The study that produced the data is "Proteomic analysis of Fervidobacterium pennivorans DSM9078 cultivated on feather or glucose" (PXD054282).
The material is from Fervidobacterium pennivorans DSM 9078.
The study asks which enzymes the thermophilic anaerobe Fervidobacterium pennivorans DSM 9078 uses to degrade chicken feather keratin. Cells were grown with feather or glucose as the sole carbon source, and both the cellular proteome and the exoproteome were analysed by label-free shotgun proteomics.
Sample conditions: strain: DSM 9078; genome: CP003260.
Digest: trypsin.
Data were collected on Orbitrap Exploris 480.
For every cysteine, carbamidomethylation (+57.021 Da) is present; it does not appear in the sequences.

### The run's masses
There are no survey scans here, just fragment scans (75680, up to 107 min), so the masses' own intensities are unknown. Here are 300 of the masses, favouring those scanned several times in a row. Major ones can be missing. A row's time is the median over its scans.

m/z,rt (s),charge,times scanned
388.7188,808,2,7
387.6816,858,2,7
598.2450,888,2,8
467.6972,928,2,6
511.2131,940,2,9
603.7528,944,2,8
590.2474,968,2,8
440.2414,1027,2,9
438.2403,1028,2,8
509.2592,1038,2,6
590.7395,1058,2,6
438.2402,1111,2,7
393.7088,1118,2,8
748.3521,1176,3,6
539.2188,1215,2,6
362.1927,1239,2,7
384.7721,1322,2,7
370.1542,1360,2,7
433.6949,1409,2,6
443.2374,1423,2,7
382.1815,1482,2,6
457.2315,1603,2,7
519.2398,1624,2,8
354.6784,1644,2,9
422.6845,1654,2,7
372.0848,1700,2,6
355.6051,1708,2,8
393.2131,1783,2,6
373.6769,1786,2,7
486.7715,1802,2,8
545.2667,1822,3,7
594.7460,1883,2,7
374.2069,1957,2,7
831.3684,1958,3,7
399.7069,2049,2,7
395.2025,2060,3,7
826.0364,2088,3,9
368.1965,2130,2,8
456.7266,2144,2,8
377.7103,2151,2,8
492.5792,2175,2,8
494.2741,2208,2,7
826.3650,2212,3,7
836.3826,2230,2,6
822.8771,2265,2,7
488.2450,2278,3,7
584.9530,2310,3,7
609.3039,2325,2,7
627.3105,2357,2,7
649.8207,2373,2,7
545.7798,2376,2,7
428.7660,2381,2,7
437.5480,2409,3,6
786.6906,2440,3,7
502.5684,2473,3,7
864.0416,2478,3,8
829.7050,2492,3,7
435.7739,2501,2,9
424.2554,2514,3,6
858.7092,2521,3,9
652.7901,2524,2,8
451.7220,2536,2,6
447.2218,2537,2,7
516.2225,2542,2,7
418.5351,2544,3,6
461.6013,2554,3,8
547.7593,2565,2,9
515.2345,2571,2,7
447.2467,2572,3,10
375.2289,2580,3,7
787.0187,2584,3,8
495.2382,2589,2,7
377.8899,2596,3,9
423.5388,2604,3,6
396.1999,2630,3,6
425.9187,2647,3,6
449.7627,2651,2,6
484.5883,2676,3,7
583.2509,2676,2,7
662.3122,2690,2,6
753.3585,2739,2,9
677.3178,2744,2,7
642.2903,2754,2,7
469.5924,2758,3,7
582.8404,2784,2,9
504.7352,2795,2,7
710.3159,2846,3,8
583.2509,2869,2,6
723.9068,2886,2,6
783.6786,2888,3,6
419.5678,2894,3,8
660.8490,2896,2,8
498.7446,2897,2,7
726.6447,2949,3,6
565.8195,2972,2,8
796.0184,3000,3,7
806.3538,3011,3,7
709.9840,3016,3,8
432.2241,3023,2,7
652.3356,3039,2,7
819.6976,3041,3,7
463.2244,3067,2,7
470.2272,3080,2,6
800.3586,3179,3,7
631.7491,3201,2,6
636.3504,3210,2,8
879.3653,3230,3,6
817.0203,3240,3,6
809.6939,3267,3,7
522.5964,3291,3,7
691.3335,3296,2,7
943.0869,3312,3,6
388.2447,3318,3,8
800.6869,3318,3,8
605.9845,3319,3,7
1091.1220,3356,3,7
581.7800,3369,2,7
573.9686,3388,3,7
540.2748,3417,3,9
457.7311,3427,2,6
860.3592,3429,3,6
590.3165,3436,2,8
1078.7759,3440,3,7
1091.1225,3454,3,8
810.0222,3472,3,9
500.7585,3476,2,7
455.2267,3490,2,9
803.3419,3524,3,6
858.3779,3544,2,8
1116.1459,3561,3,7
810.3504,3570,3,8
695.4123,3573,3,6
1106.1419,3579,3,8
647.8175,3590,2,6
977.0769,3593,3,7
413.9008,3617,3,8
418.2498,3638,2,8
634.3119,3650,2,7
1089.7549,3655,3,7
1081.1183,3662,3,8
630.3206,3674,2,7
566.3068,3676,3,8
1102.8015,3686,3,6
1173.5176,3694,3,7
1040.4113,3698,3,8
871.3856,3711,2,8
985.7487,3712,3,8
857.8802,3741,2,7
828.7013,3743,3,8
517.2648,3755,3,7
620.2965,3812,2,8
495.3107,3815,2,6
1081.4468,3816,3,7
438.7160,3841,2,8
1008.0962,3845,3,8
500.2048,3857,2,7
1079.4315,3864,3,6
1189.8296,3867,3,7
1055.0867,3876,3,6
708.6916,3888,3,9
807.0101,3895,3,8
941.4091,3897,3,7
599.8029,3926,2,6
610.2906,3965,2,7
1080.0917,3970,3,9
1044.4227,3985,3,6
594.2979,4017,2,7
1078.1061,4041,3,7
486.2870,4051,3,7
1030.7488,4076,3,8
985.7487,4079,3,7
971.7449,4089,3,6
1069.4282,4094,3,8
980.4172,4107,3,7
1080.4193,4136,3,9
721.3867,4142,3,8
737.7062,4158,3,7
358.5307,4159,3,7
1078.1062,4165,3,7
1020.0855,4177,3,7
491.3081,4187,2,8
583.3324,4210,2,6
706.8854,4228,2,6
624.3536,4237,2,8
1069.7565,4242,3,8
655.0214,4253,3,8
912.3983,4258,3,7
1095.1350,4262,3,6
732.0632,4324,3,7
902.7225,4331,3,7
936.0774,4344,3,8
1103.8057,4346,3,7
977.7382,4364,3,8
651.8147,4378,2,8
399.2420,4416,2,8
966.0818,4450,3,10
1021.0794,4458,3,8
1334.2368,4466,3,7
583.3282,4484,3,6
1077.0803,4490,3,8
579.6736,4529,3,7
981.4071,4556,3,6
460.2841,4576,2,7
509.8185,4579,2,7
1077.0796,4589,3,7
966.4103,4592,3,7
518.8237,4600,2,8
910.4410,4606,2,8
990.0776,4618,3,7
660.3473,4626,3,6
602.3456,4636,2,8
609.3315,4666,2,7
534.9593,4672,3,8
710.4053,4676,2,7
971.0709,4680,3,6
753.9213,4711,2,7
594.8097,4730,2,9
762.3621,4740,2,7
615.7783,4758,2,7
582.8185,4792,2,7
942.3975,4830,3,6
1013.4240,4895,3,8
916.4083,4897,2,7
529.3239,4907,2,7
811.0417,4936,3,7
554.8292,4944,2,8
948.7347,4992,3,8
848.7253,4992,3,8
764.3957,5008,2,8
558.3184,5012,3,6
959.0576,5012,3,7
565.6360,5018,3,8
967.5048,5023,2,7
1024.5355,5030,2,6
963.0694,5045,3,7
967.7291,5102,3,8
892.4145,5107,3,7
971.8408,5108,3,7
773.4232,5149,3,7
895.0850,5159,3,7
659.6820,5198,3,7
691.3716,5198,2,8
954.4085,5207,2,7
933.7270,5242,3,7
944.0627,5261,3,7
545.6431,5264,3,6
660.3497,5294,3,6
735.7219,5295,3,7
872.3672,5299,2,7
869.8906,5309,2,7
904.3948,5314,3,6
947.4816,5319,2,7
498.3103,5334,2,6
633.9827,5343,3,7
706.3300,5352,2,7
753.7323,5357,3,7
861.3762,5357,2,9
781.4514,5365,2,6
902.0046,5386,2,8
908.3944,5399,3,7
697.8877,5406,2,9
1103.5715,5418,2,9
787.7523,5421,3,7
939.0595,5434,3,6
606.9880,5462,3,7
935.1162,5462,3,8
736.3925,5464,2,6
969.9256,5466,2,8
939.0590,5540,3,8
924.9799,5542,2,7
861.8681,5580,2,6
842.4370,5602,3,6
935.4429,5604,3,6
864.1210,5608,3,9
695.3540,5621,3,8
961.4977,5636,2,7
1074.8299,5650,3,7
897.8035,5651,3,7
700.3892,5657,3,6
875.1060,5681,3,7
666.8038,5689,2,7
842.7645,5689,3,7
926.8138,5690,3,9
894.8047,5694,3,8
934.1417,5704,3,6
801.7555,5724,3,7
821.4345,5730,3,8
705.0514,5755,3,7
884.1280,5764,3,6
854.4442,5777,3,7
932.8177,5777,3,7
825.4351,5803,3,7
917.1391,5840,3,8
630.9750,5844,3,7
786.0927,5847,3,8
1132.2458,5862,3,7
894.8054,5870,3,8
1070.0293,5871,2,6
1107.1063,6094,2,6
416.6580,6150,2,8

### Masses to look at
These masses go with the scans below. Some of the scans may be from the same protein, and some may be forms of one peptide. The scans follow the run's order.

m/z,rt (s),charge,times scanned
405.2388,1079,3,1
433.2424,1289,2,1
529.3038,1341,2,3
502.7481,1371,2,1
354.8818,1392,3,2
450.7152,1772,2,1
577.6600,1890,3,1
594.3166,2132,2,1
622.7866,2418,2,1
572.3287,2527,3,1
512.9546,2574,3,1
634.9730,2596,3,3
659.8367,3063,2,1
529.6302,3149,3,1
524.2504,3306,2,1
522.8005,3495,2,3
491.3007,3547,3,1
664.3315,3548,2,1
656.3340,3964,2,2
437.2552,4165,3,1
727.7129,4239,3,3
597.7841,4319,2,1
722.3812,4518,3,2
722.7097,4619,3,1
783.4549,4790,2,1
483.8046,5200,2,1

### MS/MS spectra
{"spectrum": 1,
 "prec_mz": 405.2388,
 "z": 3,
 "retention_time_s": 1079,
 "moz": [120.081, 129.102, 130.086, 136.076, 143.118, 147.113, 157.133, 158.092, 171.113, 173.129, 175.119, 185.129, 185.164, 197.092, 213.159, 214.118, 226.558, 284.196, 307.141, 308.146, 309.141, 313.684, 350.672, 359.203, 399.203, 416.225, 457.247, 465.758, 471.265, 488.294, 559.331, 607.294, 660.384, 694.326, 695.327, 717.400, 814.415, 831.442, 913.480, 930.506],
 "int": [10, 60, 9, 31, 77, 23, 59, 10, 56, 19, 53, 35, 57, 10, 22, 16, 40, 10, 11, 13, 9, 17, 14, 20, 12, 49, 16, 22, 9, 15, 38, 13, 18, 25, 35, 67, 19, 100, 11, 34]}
Interpretation: VAIVNGTANAKR
Confidence in the match: 0.99
Peak annotations: y8 at 831.44 | a2 at 143.12 | y7 at 717.40 | AI-CO internal at 157.13 | IV-CO internal at 185.16 | b2 at 171.11 | y1 at 175.12 | y8++ at 416.23 | y5 at 559.33 | AI internal at 185.13 | y9 at 930.51 | y9++ at 465.76 | IV internal at 213.16 | y7++ at 359.20 | y8-NH3 at 814.42 | y6 at 660.38 | y9-NH3++ at 457.25 | VN internal at 214.12 | y4 at 488.29 | y9-NH3 at 913.48 | b3 at 284.20 | y1-NH3 at 158.09 | y4-NH3 at 471.27

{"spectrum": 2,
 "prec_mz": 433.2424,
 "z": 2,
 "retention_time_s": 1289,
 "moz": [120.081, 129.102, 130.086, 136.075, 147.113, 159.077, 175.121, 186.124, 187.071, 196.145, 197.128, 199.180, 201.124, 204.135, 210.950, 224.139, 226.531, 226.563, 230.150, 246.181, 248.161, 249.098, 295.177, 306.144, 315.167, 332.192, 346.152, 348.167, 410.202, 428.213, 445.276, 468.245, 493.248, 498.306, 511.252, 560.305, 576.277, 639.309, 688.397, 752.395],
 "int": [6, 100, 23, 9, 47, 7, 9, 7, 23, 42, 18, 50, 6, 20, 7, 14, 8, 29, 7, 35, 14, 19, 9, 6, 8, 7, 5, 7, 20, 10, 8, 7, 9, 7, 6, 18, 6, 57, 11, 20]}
Interpretation: IIGNGYTK
Confidence in the match: 0.99
Peak annotations: y1-H2O at 129.10 | y6 at 639.31 | a2 at 199.18 | y1 at 147.11 | y1-NH3 at 130.09 | y7 at 752.40 | y2 at 248.16 | immonium Y at 136.08 | y2-H2O at 230.15 | y4 at 468.25

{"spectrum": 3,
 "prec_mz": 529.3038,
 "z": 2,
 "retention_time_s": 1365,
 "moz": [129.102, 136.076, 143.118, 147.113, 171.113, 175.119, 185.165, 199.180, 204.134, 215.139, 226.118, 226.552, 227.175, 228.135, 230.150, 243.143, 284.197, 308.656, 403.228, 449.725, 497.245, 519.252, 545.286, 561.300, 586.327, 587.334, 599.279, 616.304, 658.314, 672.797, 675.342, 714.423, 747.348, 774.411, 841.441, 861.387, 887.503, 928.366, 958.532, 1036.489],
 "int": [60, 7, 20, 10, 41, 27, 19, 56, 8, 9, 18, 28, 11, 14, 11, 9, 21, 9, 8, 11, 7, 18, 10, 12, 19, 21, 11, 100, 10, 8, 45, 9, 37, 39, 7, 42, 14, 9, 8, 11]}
Compared with scan 1, this peptide measures about 156.10 Da lighter. Recurring here: scan 1's b2 and b3. Shifted by that mass: that scan's y5 to 403.23 (y4 here), y7 to 561.30 (y6 here), y8 to 675.34 (y7 here), y9 to 774.41 (y8 here).
Interpretation: VAIVNGTANAK
Confidence in the match: 0.99
Peak annotations: y1-H2O at 129.10 | y7 at 675.34 | b2 at 171.11 | y8 at 774.41 | b3 at 284.20 | a2 at 143.12 | y9 at 887.50 | y6 at 561.30 | y1 at 147.11 | y7-NH3 at 658.31 | y4 at 403.23 | y10 at 958.53
Probable co-eluting peptide: LLEENKNMPSQER (3+), giving y1 at 175.12 | b2 at 227.18 | y4 at 519.25 | y5 at 616.30 | y6 at 747.35 | b7 at 841.44 | y7 at 861.39

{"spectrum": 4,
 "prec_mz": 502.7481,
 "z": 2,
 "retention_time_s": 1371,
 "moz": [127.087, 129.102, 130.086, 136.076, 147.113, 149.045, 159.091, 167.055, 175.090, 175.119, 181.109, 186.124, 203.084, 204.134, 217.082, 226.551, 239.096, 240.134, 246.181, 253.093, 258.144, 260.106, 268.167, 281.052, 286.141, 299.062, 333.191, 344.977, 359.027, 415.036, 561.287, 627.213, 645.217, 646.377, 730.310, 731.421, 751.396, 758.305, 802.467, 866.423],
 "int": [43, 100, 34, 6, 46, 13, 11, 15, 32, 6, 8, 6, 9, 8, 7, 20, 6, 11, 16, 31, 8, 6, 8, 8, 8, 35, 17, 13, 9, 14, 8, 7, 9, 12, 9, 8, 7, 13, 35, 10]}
Interpretation: TDQVDIEGK
Confidence in the match: 0.99
Peak annotations: y1-H2O at 129.10 | y1 at 147.11 | y1-NH3 at 130.09 | y2 at 204.13 | y5 at 561.29 | b2 at 217.08 | y2-H2O at 186.12

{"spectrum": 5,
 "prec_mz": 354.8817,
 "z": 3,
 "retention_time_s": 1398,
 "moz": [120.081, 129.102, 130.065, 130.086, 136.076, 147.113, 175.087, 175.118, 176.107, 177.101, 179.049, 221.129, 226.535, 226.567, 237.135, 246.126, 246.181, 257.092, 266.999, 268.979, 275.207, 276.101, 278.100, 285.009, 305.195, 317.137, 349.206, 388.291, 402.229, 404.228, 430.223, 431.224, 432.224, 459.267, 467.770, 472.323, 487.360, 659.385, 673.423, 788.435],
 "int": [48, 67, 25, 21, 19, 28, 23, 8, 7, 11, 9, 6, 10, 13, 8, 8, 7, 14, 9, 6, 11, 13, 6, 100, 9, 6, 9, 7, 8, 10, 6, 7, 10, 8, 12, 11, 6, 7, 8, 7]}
Interpretation: unknown

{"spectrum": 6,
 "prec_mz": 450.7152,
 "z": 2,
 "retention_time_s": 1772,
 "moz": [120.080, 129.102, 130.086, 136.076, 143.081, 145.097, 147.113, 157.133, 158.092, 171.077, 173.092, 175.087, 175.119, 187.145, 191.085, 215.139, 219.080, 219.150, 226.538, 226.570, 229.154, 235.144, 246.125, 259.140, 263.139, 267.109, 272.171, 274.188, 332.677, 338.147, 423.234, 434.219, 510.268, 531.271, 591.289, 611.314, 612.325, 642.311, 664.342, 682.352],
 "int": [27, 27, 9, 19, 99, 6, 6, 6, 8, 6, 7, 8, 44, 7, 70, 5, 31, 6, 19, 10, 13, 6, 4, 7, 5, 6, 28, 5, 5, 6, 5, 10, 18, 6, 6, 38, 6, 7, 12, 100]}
Interpretation: SMATSFTR
Confidence in the match: 0.99
Peak annotations: y6 at 682.35 | a2 at 191.09 | y1 at 175.12 | y5 at 611.31 | b2 at 219.08 | immonium F at 120.08 | y4 at 510.27 | y6-H2O at 664.34 | y1-NH3 at 158.09 | y2-NH3 at 259.14 | AT internal at 173.09 | AT-CO internal at 145.10 | y3 at 423.23 | y6-H2O++ at 332.68

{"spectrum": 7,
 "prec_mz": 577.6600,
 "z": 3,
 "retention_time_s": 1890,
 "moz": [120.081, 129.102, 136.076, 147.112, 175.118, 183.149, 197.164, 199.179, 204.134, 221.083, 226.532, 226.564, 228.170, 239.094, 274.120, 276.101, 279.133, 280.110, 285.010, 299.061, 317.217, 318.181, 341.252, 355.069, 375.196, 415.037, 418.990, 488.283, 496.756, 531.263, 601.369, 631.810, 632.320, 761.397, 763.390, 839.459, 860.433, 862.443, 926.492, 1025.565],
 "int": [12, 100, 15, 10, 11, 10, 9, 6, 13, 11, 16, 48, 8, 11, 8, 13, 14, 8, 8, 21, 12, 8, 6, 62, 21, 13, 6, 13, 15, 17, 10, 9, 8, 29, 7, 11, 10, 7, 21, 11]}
Interpretation: KLVKPGM[Oxidation]TVCIIGGGGK
Confidence in the match: 0.98
Peak annotations: y1-H2O at 129.10 | y8 at 761.40 | y5 at 375.20 | y6 at 488.28 | y2 at 204.13 | y1 at 147.11 | y7 at 601.37 | y13++ at 631.81 | y4 at 318.18 | b3 at 341.25

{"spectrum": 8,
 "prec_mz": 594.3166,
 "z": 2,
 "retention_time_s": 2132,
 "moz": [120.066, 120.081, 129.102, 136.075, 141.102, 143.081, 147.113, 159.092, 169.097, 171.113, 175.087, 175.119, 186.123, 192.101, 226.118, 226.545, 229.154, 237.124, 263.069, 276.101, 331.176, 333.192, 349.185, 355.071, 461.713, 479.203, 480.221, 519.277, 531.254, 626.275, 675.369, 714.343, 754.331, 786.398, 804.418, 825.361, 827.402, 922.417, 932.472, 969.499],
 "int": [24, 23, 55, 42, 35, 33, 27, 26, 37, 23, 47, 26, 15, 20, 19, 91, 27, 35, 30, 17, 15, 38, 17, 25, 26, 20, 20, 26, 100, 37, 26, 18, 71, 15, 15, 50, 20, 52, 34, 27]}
Interpretation: AALGAEGVGKDVT
Confidence in the match: 0.99
Peak annotations: y10 at 932.47 | b2 at 143.08 | b11 at 969.50 | y5 at 519.28 | y7 at 675.37 | y1 at 120.07 | y8-H2O at 786.40 | y8 at 804.42

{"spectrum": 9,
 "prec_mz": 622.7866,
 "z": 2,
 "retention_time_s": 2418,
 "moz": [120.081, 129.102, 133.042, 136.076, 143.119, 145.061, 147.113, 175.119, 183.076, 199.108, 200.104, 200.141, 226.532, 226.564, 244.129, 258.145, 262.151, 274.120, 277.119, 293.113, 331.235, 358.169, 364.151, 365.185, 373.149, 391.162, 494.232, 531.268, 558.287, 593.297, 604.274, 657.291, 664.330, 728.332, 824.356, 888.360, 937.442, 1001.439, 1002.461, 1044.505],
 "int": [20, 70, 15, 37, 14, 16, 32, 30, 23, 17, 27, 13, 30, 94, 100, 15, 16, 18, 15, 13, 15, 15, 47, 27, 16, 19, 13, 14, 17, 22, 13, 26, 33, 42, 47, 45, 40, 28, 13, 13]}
Interpretation: SGVLCAYEAM[Oxidation]K
Confidence in the match: 0.99
Peak annotations: b3 at 244.13 | y1-H2O at 129.10 | AYE internal at 364.15 | y7-CH4SO at 824.36 | y7 at 888.36 | y6 at 728.33 | y8-CH4SO at 937.44 | immonium Y at 136.08 | y6-CH4SO at 664.33 | y1 at 147.11 | y8 at 1001.44 | y3 at 365.19 | y5 at 657.29 | y5-CH4SO at 593.30 | b2 at 145.06 | immonium C(cam) at 133.04 | y2-NH3 at 277.12 | y4 at 494.23

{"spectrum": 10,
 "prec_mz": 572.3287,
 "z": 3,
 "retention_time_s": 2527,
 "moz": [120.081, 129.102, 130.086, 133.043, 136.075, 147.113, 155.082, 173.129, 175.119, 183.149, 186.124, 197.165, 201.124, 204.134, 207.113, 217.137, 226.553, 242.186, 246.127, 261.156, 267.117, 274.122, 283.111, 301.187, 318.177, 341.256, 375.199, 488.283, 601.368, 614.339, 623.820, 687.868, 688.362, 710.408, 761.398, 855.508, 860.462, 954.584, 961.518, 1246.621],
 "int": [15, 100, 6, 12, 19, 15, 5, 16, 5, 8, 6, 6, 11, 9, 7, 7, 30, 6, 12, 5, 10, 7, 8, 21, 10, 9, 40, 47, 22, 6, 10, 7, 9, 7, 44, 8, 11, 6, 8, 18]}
Relative to scan 7, this peptide measures about 15.99 Da lighter. Shared peaks include that scan's b3, y1, y2, y4, y5, y6, y7 and y8. Shifted by that mass, divided by the ion's charge: scan 7's y13++ to 623.82.
Interpretation: KLVKPGMTVCIIGGGGK
Confidence in the match: 0.99
Peak annotations: y1-H2O at 129.10 | y6 at 488.28 | y8 at 761.40 | y5 at 375.20 | y7 at 601.37 | y7++ at 301.19 | y13 at 1246.62 | TV-CO internal at 173.13 | y1 at 147.11 | immonium C(cam) at 133.04 | CI-CO internal at 246.13 | TV internal at 201.12 | y9 at 860.46 | y13++ at 623.82 | y4 at 318.18 | y2 at 204.13 | b3 at 341.26 | b8 at 855.51 | y10 at 961.52 | y14++ at 687.87 | CI internal at 274.12 | b9 at 954.58 | y2-H2O at 186.12 | y1-NH3 at 130.09 | b2 at 242.19 | y3 at 261.16 | PG internal at 155.08

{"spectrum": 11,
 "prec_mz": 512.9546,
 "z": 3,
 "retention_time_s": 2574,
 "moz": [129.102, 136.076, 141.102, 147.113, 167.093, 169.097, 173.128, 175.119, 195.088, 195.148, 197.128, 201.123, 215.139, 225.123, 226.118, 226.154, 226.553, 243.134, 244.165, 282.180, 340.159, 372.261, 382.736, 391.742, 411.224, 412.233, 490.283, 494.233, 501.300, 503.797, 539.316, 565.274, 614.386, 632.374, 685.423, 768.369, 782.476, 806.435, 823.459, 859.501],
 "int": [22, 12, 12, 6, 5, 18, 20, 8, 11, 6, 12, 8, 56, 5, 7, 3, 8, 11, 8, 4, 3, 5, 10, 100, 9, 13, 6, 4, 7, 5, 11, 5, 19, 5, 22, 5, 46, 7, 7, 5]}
Interpretation: GHAEVALNILRESK
Confidence in the match: 0.90
Peak annotations: y1-H2O at 129.10 | b2 at 195.09 | y1 at 147.11 | y7 at 859.50 | y5 at 632.37 | a2 at 167.09 | b6 at 565.27 | b5 at 494.23

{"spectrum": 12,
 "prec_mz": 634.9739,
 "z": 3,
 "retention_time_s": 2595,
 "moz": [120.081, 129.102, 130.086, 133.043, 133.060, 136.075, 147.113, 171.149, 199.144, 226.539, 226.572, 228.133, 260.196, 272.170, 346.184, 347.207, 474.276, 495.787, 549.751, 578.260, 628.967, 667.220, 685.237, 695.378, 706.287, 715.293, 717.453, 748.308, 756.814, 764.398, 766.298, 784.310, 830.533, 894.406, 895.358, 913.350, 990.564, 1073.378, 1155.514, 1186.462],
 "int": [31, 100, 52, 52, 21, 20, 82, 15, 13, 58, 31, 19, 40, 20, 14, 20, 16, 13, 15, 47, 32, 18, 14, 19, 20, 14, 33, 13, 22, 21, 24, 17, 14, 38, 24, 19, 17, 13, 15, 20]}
Interpretation: ESCHGNVECIKDTILK
Confidence in the match: 0.99
Peak annotations: y1-H2O at 129.10 | y1 at 147.11 | immonium C(cam) at 133.04 | y1-NH3 at 130.09 | y2 at 260.20 | y6 at 717.45 | precursor-H2O+++ at 628.97 | b7-H2O at 766.30 | b13-H2O++ at 756.81 | b10 at 1186.46 | b12-H2O++ at 706.29 | y12++ at 695.38 | b8 at 913.35 | b6-H2O at 667.22 | y8 at 990.56 | b7 at 784.31 | b6 at 685.24 | y7 at 830.53 | b12++ at 715.29 | y8++ at 495.79 | b9 at 1073.38

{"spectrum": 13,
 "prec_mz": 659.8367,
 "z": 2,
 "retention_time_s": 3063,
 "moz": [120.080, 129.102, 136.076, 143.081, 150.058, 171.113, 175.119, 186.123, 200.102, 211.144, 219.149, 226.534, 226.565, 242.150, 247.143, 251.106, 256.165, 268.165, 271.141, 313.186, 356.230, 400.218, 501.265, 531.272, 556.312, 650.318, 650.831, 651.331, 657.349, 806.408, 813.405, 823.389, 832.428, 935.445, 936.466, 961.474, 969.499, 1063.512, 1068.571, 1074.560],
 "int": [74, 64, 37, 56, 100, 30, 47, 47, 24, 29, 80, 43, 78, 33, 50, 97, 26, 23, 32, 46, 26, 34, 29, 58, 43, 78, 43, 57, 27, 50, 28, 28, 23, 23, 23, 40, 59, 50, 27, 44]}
Relative to scan 8, the neutral mass is about 131.04 Da heavier. Shared peaks include that scan's b2 and b11. Shifted by that mass: scan 8's y1 to 251.11 (y2 here), y5 to 650.32 (y6 here), y7 to 806.41 (y8 here), y8 to 935.45 (y9 here), y10 to 1063.51 (y11 here).
Interpretation: AALGAEGVGKDVTM
Confidence in the match: 0.99
Peak annotations: y1 at 150.06 | y2 at 251.11 | y6 at 650.32 | b11 at 969.50 | precursor-H2O++ isotope at 651.33 | b2 at 143.08 | y11 at 1063.51 | y8 at 806.41 | b4 at 313.19 | precursor-H2O++ at 650.83 | VGKD internal at 400.22 | ALG internal at 242.15 | b12 at 1068.57 | b3 at 256.17 | y9 at 935.45

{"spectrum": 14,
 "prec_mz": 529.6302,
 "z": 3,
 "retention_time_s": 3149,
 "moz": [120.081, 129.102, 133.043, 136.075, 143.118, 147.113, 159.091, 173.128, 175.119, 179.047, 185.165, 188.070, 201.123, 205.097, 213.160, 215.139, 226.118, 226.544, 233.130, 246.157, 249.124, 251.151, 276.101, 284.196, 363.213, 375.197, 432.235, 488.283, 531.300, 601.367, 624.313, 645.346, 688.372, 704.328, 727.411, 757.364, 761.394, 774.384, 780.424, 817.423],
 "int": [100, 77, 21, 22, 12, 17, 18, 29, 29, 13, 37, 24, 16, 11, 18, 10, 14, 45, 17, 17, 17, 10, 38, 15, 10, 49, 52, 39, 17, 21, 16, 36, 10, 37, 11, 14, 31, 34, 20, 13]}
Against scan 10, this peptide measures about 128.10 Da lighter. Recurring here: scan 10's y1, y5, y6, y7 and y8. Moved by the same mass: scan 10's b3 to 213.16 (b2 here), b8 to 727.41 (b7 here).
Interpretation: LVKPGMTVCIIGGGGK
Confidence in the match: 0.90
Peak annotations: y1-H2O at 129.10 | y5 at 375.20 | y6 at 488.28 | a2 at 185.17 | y8 at 761.39 | immonium C(cam) at 133.04 | y7 at 601.37 | b2 at 213.16 | y1 at 147.11 | IIG internal at 284.20 | b7 at 727.41

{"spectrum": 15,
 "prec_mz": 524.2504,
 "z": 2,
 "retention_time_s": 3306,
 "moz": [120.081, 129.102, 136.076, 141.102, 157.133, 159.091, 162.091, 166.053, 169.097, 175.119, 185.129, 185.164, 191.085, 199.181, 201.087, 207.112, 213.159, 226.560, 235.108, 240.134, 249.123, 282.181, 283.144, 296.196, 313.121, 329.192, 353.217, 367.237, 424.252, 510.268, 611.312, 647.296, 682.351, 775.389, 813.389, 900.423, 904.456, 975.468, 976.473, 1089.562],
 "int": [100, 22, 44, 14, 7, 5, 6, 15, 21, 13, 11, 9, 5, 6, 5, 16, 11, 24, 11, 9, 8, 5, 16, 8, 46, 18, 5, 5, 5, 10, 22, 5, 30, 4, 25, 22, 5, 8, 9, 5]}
Relative to scan 6, the neutral mass is about 147.07 Da heavier. Recurring here: that scan's y1, y4, y5 and y6.
Interpretation: FSMATSFTR
Confidence in the match: 0.99
Peak annotations: immonium F at 120.08 | y6 at 682.35 | y7 at 813.39 | y5 at 611.31 | y8 at 900.42 | a2 at 207.11 | y1 at 175.12 | b2 at 235.11 | y4 at 510.27 | FT internal at 249.12

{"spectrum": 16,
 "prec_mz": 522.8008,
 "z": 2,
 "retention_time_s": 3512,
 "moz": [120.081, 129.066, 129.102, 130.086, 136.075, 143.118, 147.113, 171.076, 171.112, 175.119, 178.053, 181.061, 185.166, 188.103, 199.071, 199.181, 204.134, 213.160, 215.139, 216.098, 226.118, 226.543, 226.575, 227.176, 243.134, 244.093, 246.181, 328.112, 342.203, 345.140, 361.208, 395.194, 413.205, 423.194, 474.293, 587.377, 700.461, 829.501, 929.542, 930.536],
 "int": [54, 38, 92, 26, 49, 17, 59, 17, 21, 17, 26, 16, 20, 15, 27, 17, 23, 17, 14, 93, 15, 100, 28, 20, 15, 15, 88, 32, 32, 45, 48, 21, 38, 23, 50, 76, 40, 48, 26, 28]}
Interpretation: TNELLIDVK
Confidence in the match: 0.99
Peak annotations: b2 at 216.10 | y1-H2O at 129.10 | y2 at 246.18 | y5 at 587.38 | y1 at 147.11 | y4 at 474.29 | y7 at 829.50 | y3 at 361.21 | b3 at 345.14 | y6 at 700.46 | LID internal at 342.20 | b3-NH3 at 328.11 | b2-NH3 at 199.07 | y1-NH3 at 130.09 | LL internal at 227.18 | LL-CO internal at 199.18 | EL internal at 243.13 | NE internal at 244.09 | a2 at 188.10 | EL-CO internal at 215.14

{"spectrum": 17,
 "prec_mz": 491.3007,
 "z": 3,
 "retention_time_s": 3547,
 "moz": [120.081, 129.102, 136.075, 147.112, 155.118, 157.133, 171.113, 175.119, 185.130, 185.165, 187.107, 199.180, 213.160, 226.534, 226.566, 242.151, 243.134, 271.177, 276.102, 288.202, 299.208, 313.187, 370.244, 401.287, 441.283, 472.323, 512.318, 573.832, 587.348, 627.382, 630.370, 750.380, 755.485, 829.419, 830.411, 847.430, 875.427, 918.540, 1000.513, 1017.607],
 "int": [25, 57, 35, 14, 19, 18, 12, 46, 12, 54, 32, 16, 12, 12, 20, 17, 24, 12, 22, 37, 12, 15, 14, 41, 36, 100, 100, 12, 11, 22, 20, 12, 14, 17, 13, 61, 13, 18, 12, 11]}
Interpretation: VIIEVYKGGPVGLK
Confidence in the match: 0.99
Peak annotations: y1-H2O at 129.10 | a2 at 185.17 | immonium Y at 136.08 | y7 at 627.38 | y12++ at 630.37 | y9 at 918.54 | y1 at 147.11 | y8 at 755.49 | b2 at 213.16 | y3-H2O at 299.21 | y11++ at 573.83 | y10 at 1017.61

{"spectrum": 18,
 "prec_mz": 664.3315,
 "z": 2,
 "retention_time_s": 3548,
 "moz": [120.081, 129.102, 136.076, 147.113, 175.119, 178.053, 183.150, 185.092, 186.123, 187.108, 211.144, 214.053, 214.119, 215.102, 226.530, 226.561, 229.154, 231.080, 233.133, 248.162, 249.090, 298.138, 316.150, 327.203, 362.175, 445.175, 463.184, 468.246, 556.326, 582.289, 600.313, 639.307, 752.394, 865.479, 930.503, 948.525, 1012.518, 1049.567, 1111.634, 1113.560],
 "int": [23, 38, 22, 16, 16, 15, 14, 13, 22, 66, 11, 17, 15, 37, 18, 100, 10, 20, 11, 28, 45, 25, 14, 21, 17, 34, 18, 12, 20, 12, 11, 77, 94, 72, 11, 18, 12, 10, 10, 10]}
Compared with scan 2, this peptide measures about 462.18 Da heavier. The peaks in common include that scan's y1, y2, y4, y6 and y7.
Interpretation: DVTM[Oxidation]IIGNGYTK
Confidence in the match: 0.99
Peak annotations: y7 at 752.39 | y6 at 639.31 | y8 at 865.48 | a2 at 187.11 | TM[Oxidation] internal at 249.09 | y1-H2O at 129.10 | b2 at 215.10 | b4-H2O at 445.18 | y2 at 248.16 | b3-H2O at 298.14 | immonium Y at 136.08 | TM[Oxidation]-H2O internal at 231.08 | b4 at 463.18 | TM[Oxidation]I internal at 362.18 | y1 at 147.11 | b3 at 316.15 | y4 at 468.25 | y9 at 1012.52 | y5 at 582.29 | y10 at 1113.56 | y10-CH4SO at 1049.57

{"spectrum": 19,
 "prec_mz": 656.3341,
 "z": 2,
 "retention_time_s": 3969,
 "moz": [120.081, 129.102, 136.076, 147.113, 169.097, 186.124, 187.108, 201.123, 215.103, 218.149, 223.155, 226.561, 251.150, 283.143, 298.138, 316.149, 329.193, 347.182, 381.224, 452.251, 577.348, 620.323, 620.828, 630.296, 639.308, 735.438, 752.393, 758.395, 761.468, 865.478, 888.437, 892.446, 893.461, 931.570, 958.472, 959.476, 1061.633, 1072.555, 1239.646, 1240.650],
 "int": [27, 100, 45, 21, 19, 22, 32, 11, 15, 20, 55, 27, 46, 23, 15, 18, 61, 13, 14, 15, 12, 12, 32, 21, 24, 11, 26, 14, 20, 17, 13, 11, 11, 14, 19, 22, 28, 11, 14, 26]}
Relative to scan 18, this peptide measures about 15.99 Da lighter. Recurring here: that scan's b2, b3, y1, y6, y7 and y8.
Interpretation: DVTMIIGNGYTK
Confidence in the match: 0.99
Peak annotations: y1-H2O at 129.10 | immonium Y at 136.08 | a2 at 187.11 | y7 at 752.39 | y6 at 639.31 | y1 at 147.11 | b3 at 316.15 | y8 at 865.48 | b3-H2O at 298.14 | b2 at 215.10

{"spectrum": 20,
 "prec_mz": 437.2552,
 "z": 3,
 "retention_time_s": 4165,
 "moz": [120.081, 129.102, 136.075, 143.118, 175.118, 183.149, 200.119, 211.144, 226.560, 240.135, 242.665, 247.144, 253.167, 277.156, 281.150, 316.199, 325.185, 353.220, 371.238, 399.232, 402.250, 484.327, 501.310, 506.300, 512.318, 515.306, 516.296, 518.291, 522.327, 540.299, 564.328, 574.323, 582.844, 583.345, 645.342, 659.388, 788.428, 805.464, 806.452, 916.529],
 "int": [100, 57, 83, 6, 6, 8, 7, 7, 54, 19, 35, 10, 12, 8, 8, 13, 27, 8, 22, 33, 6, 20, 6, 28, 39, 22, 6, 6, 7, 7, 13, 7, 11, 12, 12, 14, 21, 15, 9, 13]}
Interpretation: IRELFEKLYV
Confidence in the match: 0.99
Peak annotations: immonium F at 120.08 | immonium Y at 136.08 | b4 at 512.32 | b3 at 399.23 | b8-H2O++ at 506.30 | a3 at 371.24 | b8++ at 515.31 | b6 at 788.43 | a4 at 484.33 | b5 at 659.39 | b7 at 916.53 | b2-NH3 at 253.17 | y2 at 281.15 | LY internal at 277.16 | y4 at 522.33 | b3++ at 200.12

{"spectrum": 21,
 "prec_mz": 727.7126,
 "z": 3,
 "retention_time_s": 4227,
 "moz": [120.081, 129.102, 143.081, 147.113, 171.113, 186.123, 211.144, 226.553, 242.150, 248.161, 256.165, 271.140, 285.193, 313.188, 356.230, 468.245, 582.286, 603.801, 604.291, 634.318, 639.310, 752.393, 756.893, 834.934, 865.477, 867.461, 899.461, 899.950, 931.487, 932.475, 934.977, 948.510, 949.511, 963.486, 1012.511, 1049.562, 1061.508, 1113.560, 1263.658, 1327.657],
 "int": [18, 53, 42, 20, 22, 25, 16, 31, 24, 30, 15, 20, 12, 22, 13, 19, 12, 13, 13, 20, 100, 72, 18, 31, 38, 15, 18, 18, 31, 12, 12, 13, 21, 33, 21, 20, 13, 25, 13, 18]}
Relative to scan 18, the neutral mass is about 853.47 Da heavier. Recurring here: that scan's y2, y4, y5, y6, y7, y8, y9 and y10.
Interpretation: AALGAEGVGKDVTM[Oxidation]IIGNGYTK
Confidence in the match: 0.99
Peak annotations: y6 at 639.31 | y7 at 752.39 | y1-H2O at 129.10 | b2 at 143.08 | y8 at 865.48 | y19++ at 963.49 | y19-CH4SO++ at 931.49 | y16++ at 834.93 | y2 at 248.16 | y10 at 1113.56 | GK internal at 186.12 | ALG internal at 242.15 | b4 at 313.19 | LG internal at 171.11 | y9 at 1012.51 | y10-CH4SO at 1049.56 | y1 at 147.11 | y4 at 468.25 | y14++ at 756.89 | y12 at 1327.66 | y17++ at 899.46 | b3 at 256.17 | y17-CH4SO++ at 867.46 | y9-CH4SO at 948.51 | y12-CH4SO at 1263.66 | y18++ at 934.98 | y5 at 582.29 | a4 at 285.19

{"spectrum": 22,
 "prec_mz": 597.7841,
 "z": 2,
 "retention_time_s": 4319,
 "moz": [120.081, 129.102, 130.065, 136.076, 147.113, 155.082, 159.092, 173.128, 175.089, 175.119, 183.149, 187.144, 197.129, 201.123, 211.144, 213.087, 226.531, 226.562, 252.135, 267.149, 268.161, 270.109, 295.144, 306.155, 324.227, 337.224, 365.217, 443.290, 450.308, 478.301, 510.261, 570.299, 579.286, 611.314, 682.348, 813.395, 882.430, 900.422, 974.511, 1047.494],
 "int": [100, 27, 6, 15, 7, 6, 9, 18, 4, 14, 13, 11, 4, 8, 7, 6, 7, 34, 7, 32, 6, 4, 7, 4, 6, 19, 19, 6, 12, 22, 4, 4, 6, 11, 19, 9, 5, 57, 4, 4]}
Compared with scan 15, the neutral mass is about 147.07 Da heavier. Shared peaks include scan 15's y1, y4, y5, y6, y7 and y8.
Interpretation: FFSMATSFTR
Confidence in the match: 0.99
Peak annotations: immonium F at 120.08 | y8 at 900.42 | a2 at 267.15 | y6 at 682.35 | y1 at 175.12 | y5 at 611.31 | y7 at 813.40 | b2 at 295.14 | y8-H2O at 882.43 | y9 at 1047.49 | y4 at 510.26 | y5++ at 306.16

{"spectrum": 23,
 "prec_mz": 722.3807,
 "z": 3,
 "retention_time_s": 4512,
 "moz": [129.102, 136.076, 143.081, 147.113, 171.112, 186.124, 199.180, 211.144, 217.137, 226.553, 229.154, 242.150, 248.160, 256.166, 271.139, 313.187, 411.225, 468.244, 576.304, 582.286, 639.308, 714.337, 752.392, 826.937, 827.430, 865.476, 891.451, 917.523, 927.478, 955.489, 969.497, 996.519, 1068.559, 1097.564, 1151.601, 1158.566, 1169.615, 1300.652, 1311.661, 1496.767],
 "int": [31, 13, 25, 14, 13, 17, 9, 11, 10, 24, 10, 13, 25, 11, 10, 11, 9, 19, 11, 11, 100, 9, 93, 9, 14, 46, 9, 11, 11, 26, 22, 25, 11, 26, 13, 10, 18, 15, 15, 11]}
Against scan 21, the neutral mass is about 16.00 Da lighter. The peaks in common include scan 21's b4, y1, y2, y4, y5, y6, y7 and y8. Moved by the same mass, divided by the ion's charge: that scan's y9 to 996.52, y10 to 1097.56, y12 to 1311.66, y16++ to 826.94, y17++ to 891.45.
Interpretation: AALGAEGVGKDVTMIIGNGYTK
Confidence in the match: 0.99
Peak annotations: y6 at 639.31 | y7 at 752.39 | y8 at 865.48 | y1-H2O at 129.10 | y19++ at 955.49 | y10 at 1097.56 | y9 at 996.52 | b2 at 143.08 | y2 at 248.16 | b11 at 969.50 | y4 at 468.24 | b13 at 1169.62 | GK internal at 186.12 | b14 at 1300.65 | y12 at 1311.66 | y1 at 147.11 | ALG internal at 242.15 | b13-H2O at 1151.60 | LG internal at 171.11 | immonium Y at 136.08 | y5 at 582.29 | b12 at 1068.56 | b13-H2O++ at 576.30 | y14 at 1496.77 | b3 at 256.17 | b4 at 313.19 | y3 at 411.23 | y16++ at 826.94 | y17++ at 891.45

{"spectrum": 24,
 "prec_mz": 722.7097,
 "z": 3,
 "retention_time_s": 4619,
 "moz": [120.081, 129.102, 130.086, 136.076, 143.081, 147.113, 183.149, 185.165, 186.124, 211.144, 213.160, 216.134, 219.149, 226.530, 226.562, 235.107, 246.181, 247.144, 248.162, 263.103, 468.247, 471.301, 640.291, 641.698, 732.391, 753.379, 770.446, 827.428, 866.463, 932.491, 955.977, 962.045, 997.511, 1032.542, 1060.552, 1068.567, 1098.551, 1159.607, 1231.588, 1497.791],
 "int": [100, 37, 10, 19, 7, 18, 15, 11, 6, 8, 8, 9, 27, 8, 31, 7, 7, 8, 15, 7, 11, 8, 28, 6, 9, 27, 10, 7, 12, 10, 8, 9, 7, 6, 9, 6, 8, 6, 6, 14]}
Relative to scan 23, the neutral mass is about 0.99 Da heavier. The peaks in common include scan 23's b2, b12, y1, y2 and y4. Shifted by that mass: scan 23's y6 to 640.29, y7 to 753.38, y8 to 866.46, y9 to 997.51, y10 to 1098.55.
Interpretation: AALGAEGVGKDVTMIIGN[Deamidated]GYTK
Confidence in the match: 0.98
Peak annotations: y1-H2O at 129.10 | y6 at 640.29 | y7 at 753.38 | immonium Y at 136.08 | y1 at 147.11 | y2 at 248.16 | y8 at 866.46 | y4 at 468.25 | y1-NH3 at 130.09 | y10 at 1098.55 | y19++ at 955.98 | b2 at 143.08 | y16++ at 827.43 | y9 at 997.51 | b12 at 1068.57

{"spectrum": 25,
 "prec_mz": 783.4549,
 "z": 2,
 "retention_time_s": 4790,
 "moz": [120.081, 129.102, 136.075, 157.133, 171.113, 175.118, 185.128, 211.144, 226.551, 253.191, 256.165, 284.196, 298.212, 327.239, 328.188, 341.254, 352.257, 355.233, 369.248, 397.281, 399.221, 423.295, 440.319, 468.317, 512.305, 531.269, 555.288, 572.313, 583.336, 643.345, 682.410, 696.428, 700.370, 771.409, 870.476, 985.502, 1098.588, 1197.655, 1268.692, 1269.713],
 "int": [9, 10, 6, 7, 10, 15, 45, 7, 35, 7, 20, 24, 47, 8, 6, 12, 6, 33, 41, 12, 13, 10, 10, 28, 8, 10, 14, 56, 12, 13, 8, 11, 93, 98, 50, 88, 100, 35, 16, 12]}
Interpretation: LALAVLDVAGAPAQTR
Confidence in the match: 0.99
Peak annotations: y11 at 1098.59 | y8 at 771.41 | y7 at 700.37 | y10 at 985.50 | y5 at 572.31 | y9 at 870.48 | b3 at 298.21 | b2 at 185.13 | b4 at 369.25 | y12 at 1197.66 | ALAV internal at 355.23 | b5 at 468.32 | LAV internal at 284.20 | ALA internal at 256.17 | y13 at 1268.69 | y1 at 175.12 | y5-NH3 at 555.29 | y6 at 643.35 | AVLD internal at 399.22 | LAVL internal at 397.28 | a4 at 341.25 | b7 at 696.43 | a5 at 440.32 | AV internal at 171.11 | a2 at 157.13 | VLD internal at 328.19

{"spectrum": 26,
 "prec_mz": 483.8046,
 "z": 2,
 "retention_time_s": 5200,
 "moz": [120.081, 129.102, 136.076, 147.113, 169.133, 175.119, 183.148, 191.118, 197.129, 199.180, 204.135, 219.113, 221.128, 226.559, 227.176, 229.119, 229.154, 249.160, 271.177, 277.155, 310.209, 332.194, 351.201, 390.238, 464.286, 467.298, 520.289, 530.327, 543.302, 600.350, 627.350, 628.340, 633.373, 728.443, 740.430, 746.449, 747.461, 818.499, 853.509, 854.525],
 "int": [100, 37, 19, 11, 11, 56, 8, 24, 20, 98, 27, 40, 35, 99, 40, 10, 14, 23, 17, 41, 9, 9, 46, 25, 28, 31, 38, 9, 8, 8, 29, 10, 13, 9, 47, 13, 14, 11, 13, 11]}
Interpretation: ILIYLFGK
Confidence in the match: 0.99
Peak annotations: immonium F at 120.08 | a2 at 199.18 | y6 at 740.43 | y3 at 351.20 | IY internal at 277.16 | b2 at 227.18 | y1-H2O at 129.10 | y5 at 627.35 | y4 at 464.29 | y2 at 204.14 | LIY internal at 390.24 | IY-CO internal at 249.16 | immonium Y at 136.08 | y7 at 853.51 | y1 at 147.11

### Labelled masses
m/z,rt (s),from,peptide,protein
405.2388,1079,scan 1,VAIVNGTANAKR,"Hydrogenase, Fe-only (H9UA89)"
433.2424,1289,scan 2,IIGNGYTK,Theronine dehydrogenase-like Zn-dependent dehydrogenase (H9UAY5)
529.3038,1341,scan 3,VAIVNGTANAK,"Hydrogenase, Fe-only (H9UA89)"
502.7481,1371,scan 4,TDQVDIEGK,Theronine dehydrogenase-like Zn-dependent dehydrogenase (H9UAY5)
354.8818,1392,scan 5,unknown,-
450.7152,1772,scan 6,SMATSFTR,Theronine dehydrogenase-like Zn-dependent dehydrogenase (H9UAY5)
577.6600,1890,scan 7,KLVKPGM[Oxidation]TVCIIGGGGK,Theronine dehydrogenase-like Zn-dependent dehydrogenase (H9UAY5)
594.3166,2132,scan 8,AALGAEGVGKDVT,Theronine dehydrogenase-like Zn-dependent dehydrogenase (H9UAY5)
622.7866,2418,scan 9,SGVLCAYEAM[Oxidation]K,Theronine dehydrogenase-like Zn-dependent dehydrogenase (H9UAY5)
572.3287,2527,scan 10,KLVKPGMTVCIIGGGGK,Theronine dehydrogenase-like Zn-dependent dehydrogenase (H9UAY5)
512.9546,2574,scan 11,GHAEVALNILRESK,Theronine dehydrogenase-like Zn-dependent dehydrogenase (H9UAY5)
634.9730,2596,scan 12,ESCHGNVECIKDTILK,Theronine dehydrogenase-like Zn-dependent dehydrogenase (H9UAY5)
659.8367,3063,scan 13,AALGAEGVGKDVTM,Theronine dehydrogenase-like Zn-dependent dehydrogenase (H9UAY5)
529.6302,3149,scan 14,LVKPGMTVCIIGGGGK,Theronine dehydrogenase-like Zn-dependent dehydrogenase (H9UAY5)
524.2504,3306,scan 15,FSMATSFTR,Theronine dehydrogenase-like Zn-dependent dehydrogenase (H9UAY5)
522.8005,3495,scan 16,TNELLIDVK,Theronine dehydrogenase-like Zn-dependent dehydrogenase (H9UAY5)
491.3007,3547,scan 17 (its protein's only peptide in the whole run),VIIEVYKGGPVGLK,ruvB (rests on one peptide)
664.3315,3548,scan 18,DVTM[Oxidation]IIGNGYTK,Theronine dehydrogenase-like Zn-dependent dehydrogenase (H9UAY5)
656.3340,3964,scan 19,DVTMIIGNGYTK,Theronine dehydrogenase-like Zn-dependent dehydrogenase (H9UAY5)
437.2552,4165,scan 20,IRELFEKLYV,Theronine dehydrogenase-like Zn-dependent dehydrogenase (H9UAY5)
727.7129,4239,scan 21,AALGAEGVGKDVTM[Oxidation]IIGNGYTK,Theronine dehydrogenase-like Zn-dependent dehydrogenase (H9UAY5)
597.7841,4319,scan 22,FFSMATSFTR,Theronine dehydrogenase-like Zn-dependent dehydrogenase (H9UAY5)
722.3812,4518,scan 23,AALGAEGVGKDVTMIIGNGYTK,Theronine dehydrogenase-like Zn-dependent dehydrogenase (H9UAY5)
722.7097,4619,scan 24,AALGAEGVGKDVTMIIGN[Deamidated]GYTK,Theronine dehydrogenase-like Zn-dependent dehydrogenase (H9UAY5)
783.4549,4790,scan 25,LALAVLDVAGAPAQTR,Theronine dehydrogenase-like Zn-dependent dehydrogenase (H9UAY5)
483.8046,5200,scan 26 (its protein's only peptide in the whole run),ILIYLFGK,Micrococcal nuclease-like nuclease (H9UEV6) (rests on one peptide)

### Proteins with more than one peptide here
- Scans 1 and 3: 2 peptides of Hydrogenase, Fe-only (Ferpe_0291, H9UA89). These scans cover residues 467-478 of its 583 residues.
- Scans 2, 4, 6, 7, 8, 9, 10, 11, 12, 13, 14, 15, 16, 18, 19, 20, 21, 22, 23, 24 and 25: 17 peptides of Theronine dehydrogenase-like Zn-dependent dehydrogenase (Ferpe_0540, H9UAY5). These scans cover residues 36-44, 58-73, 136-144, 164-207, 289-334 and 336-345 of its 345 residues.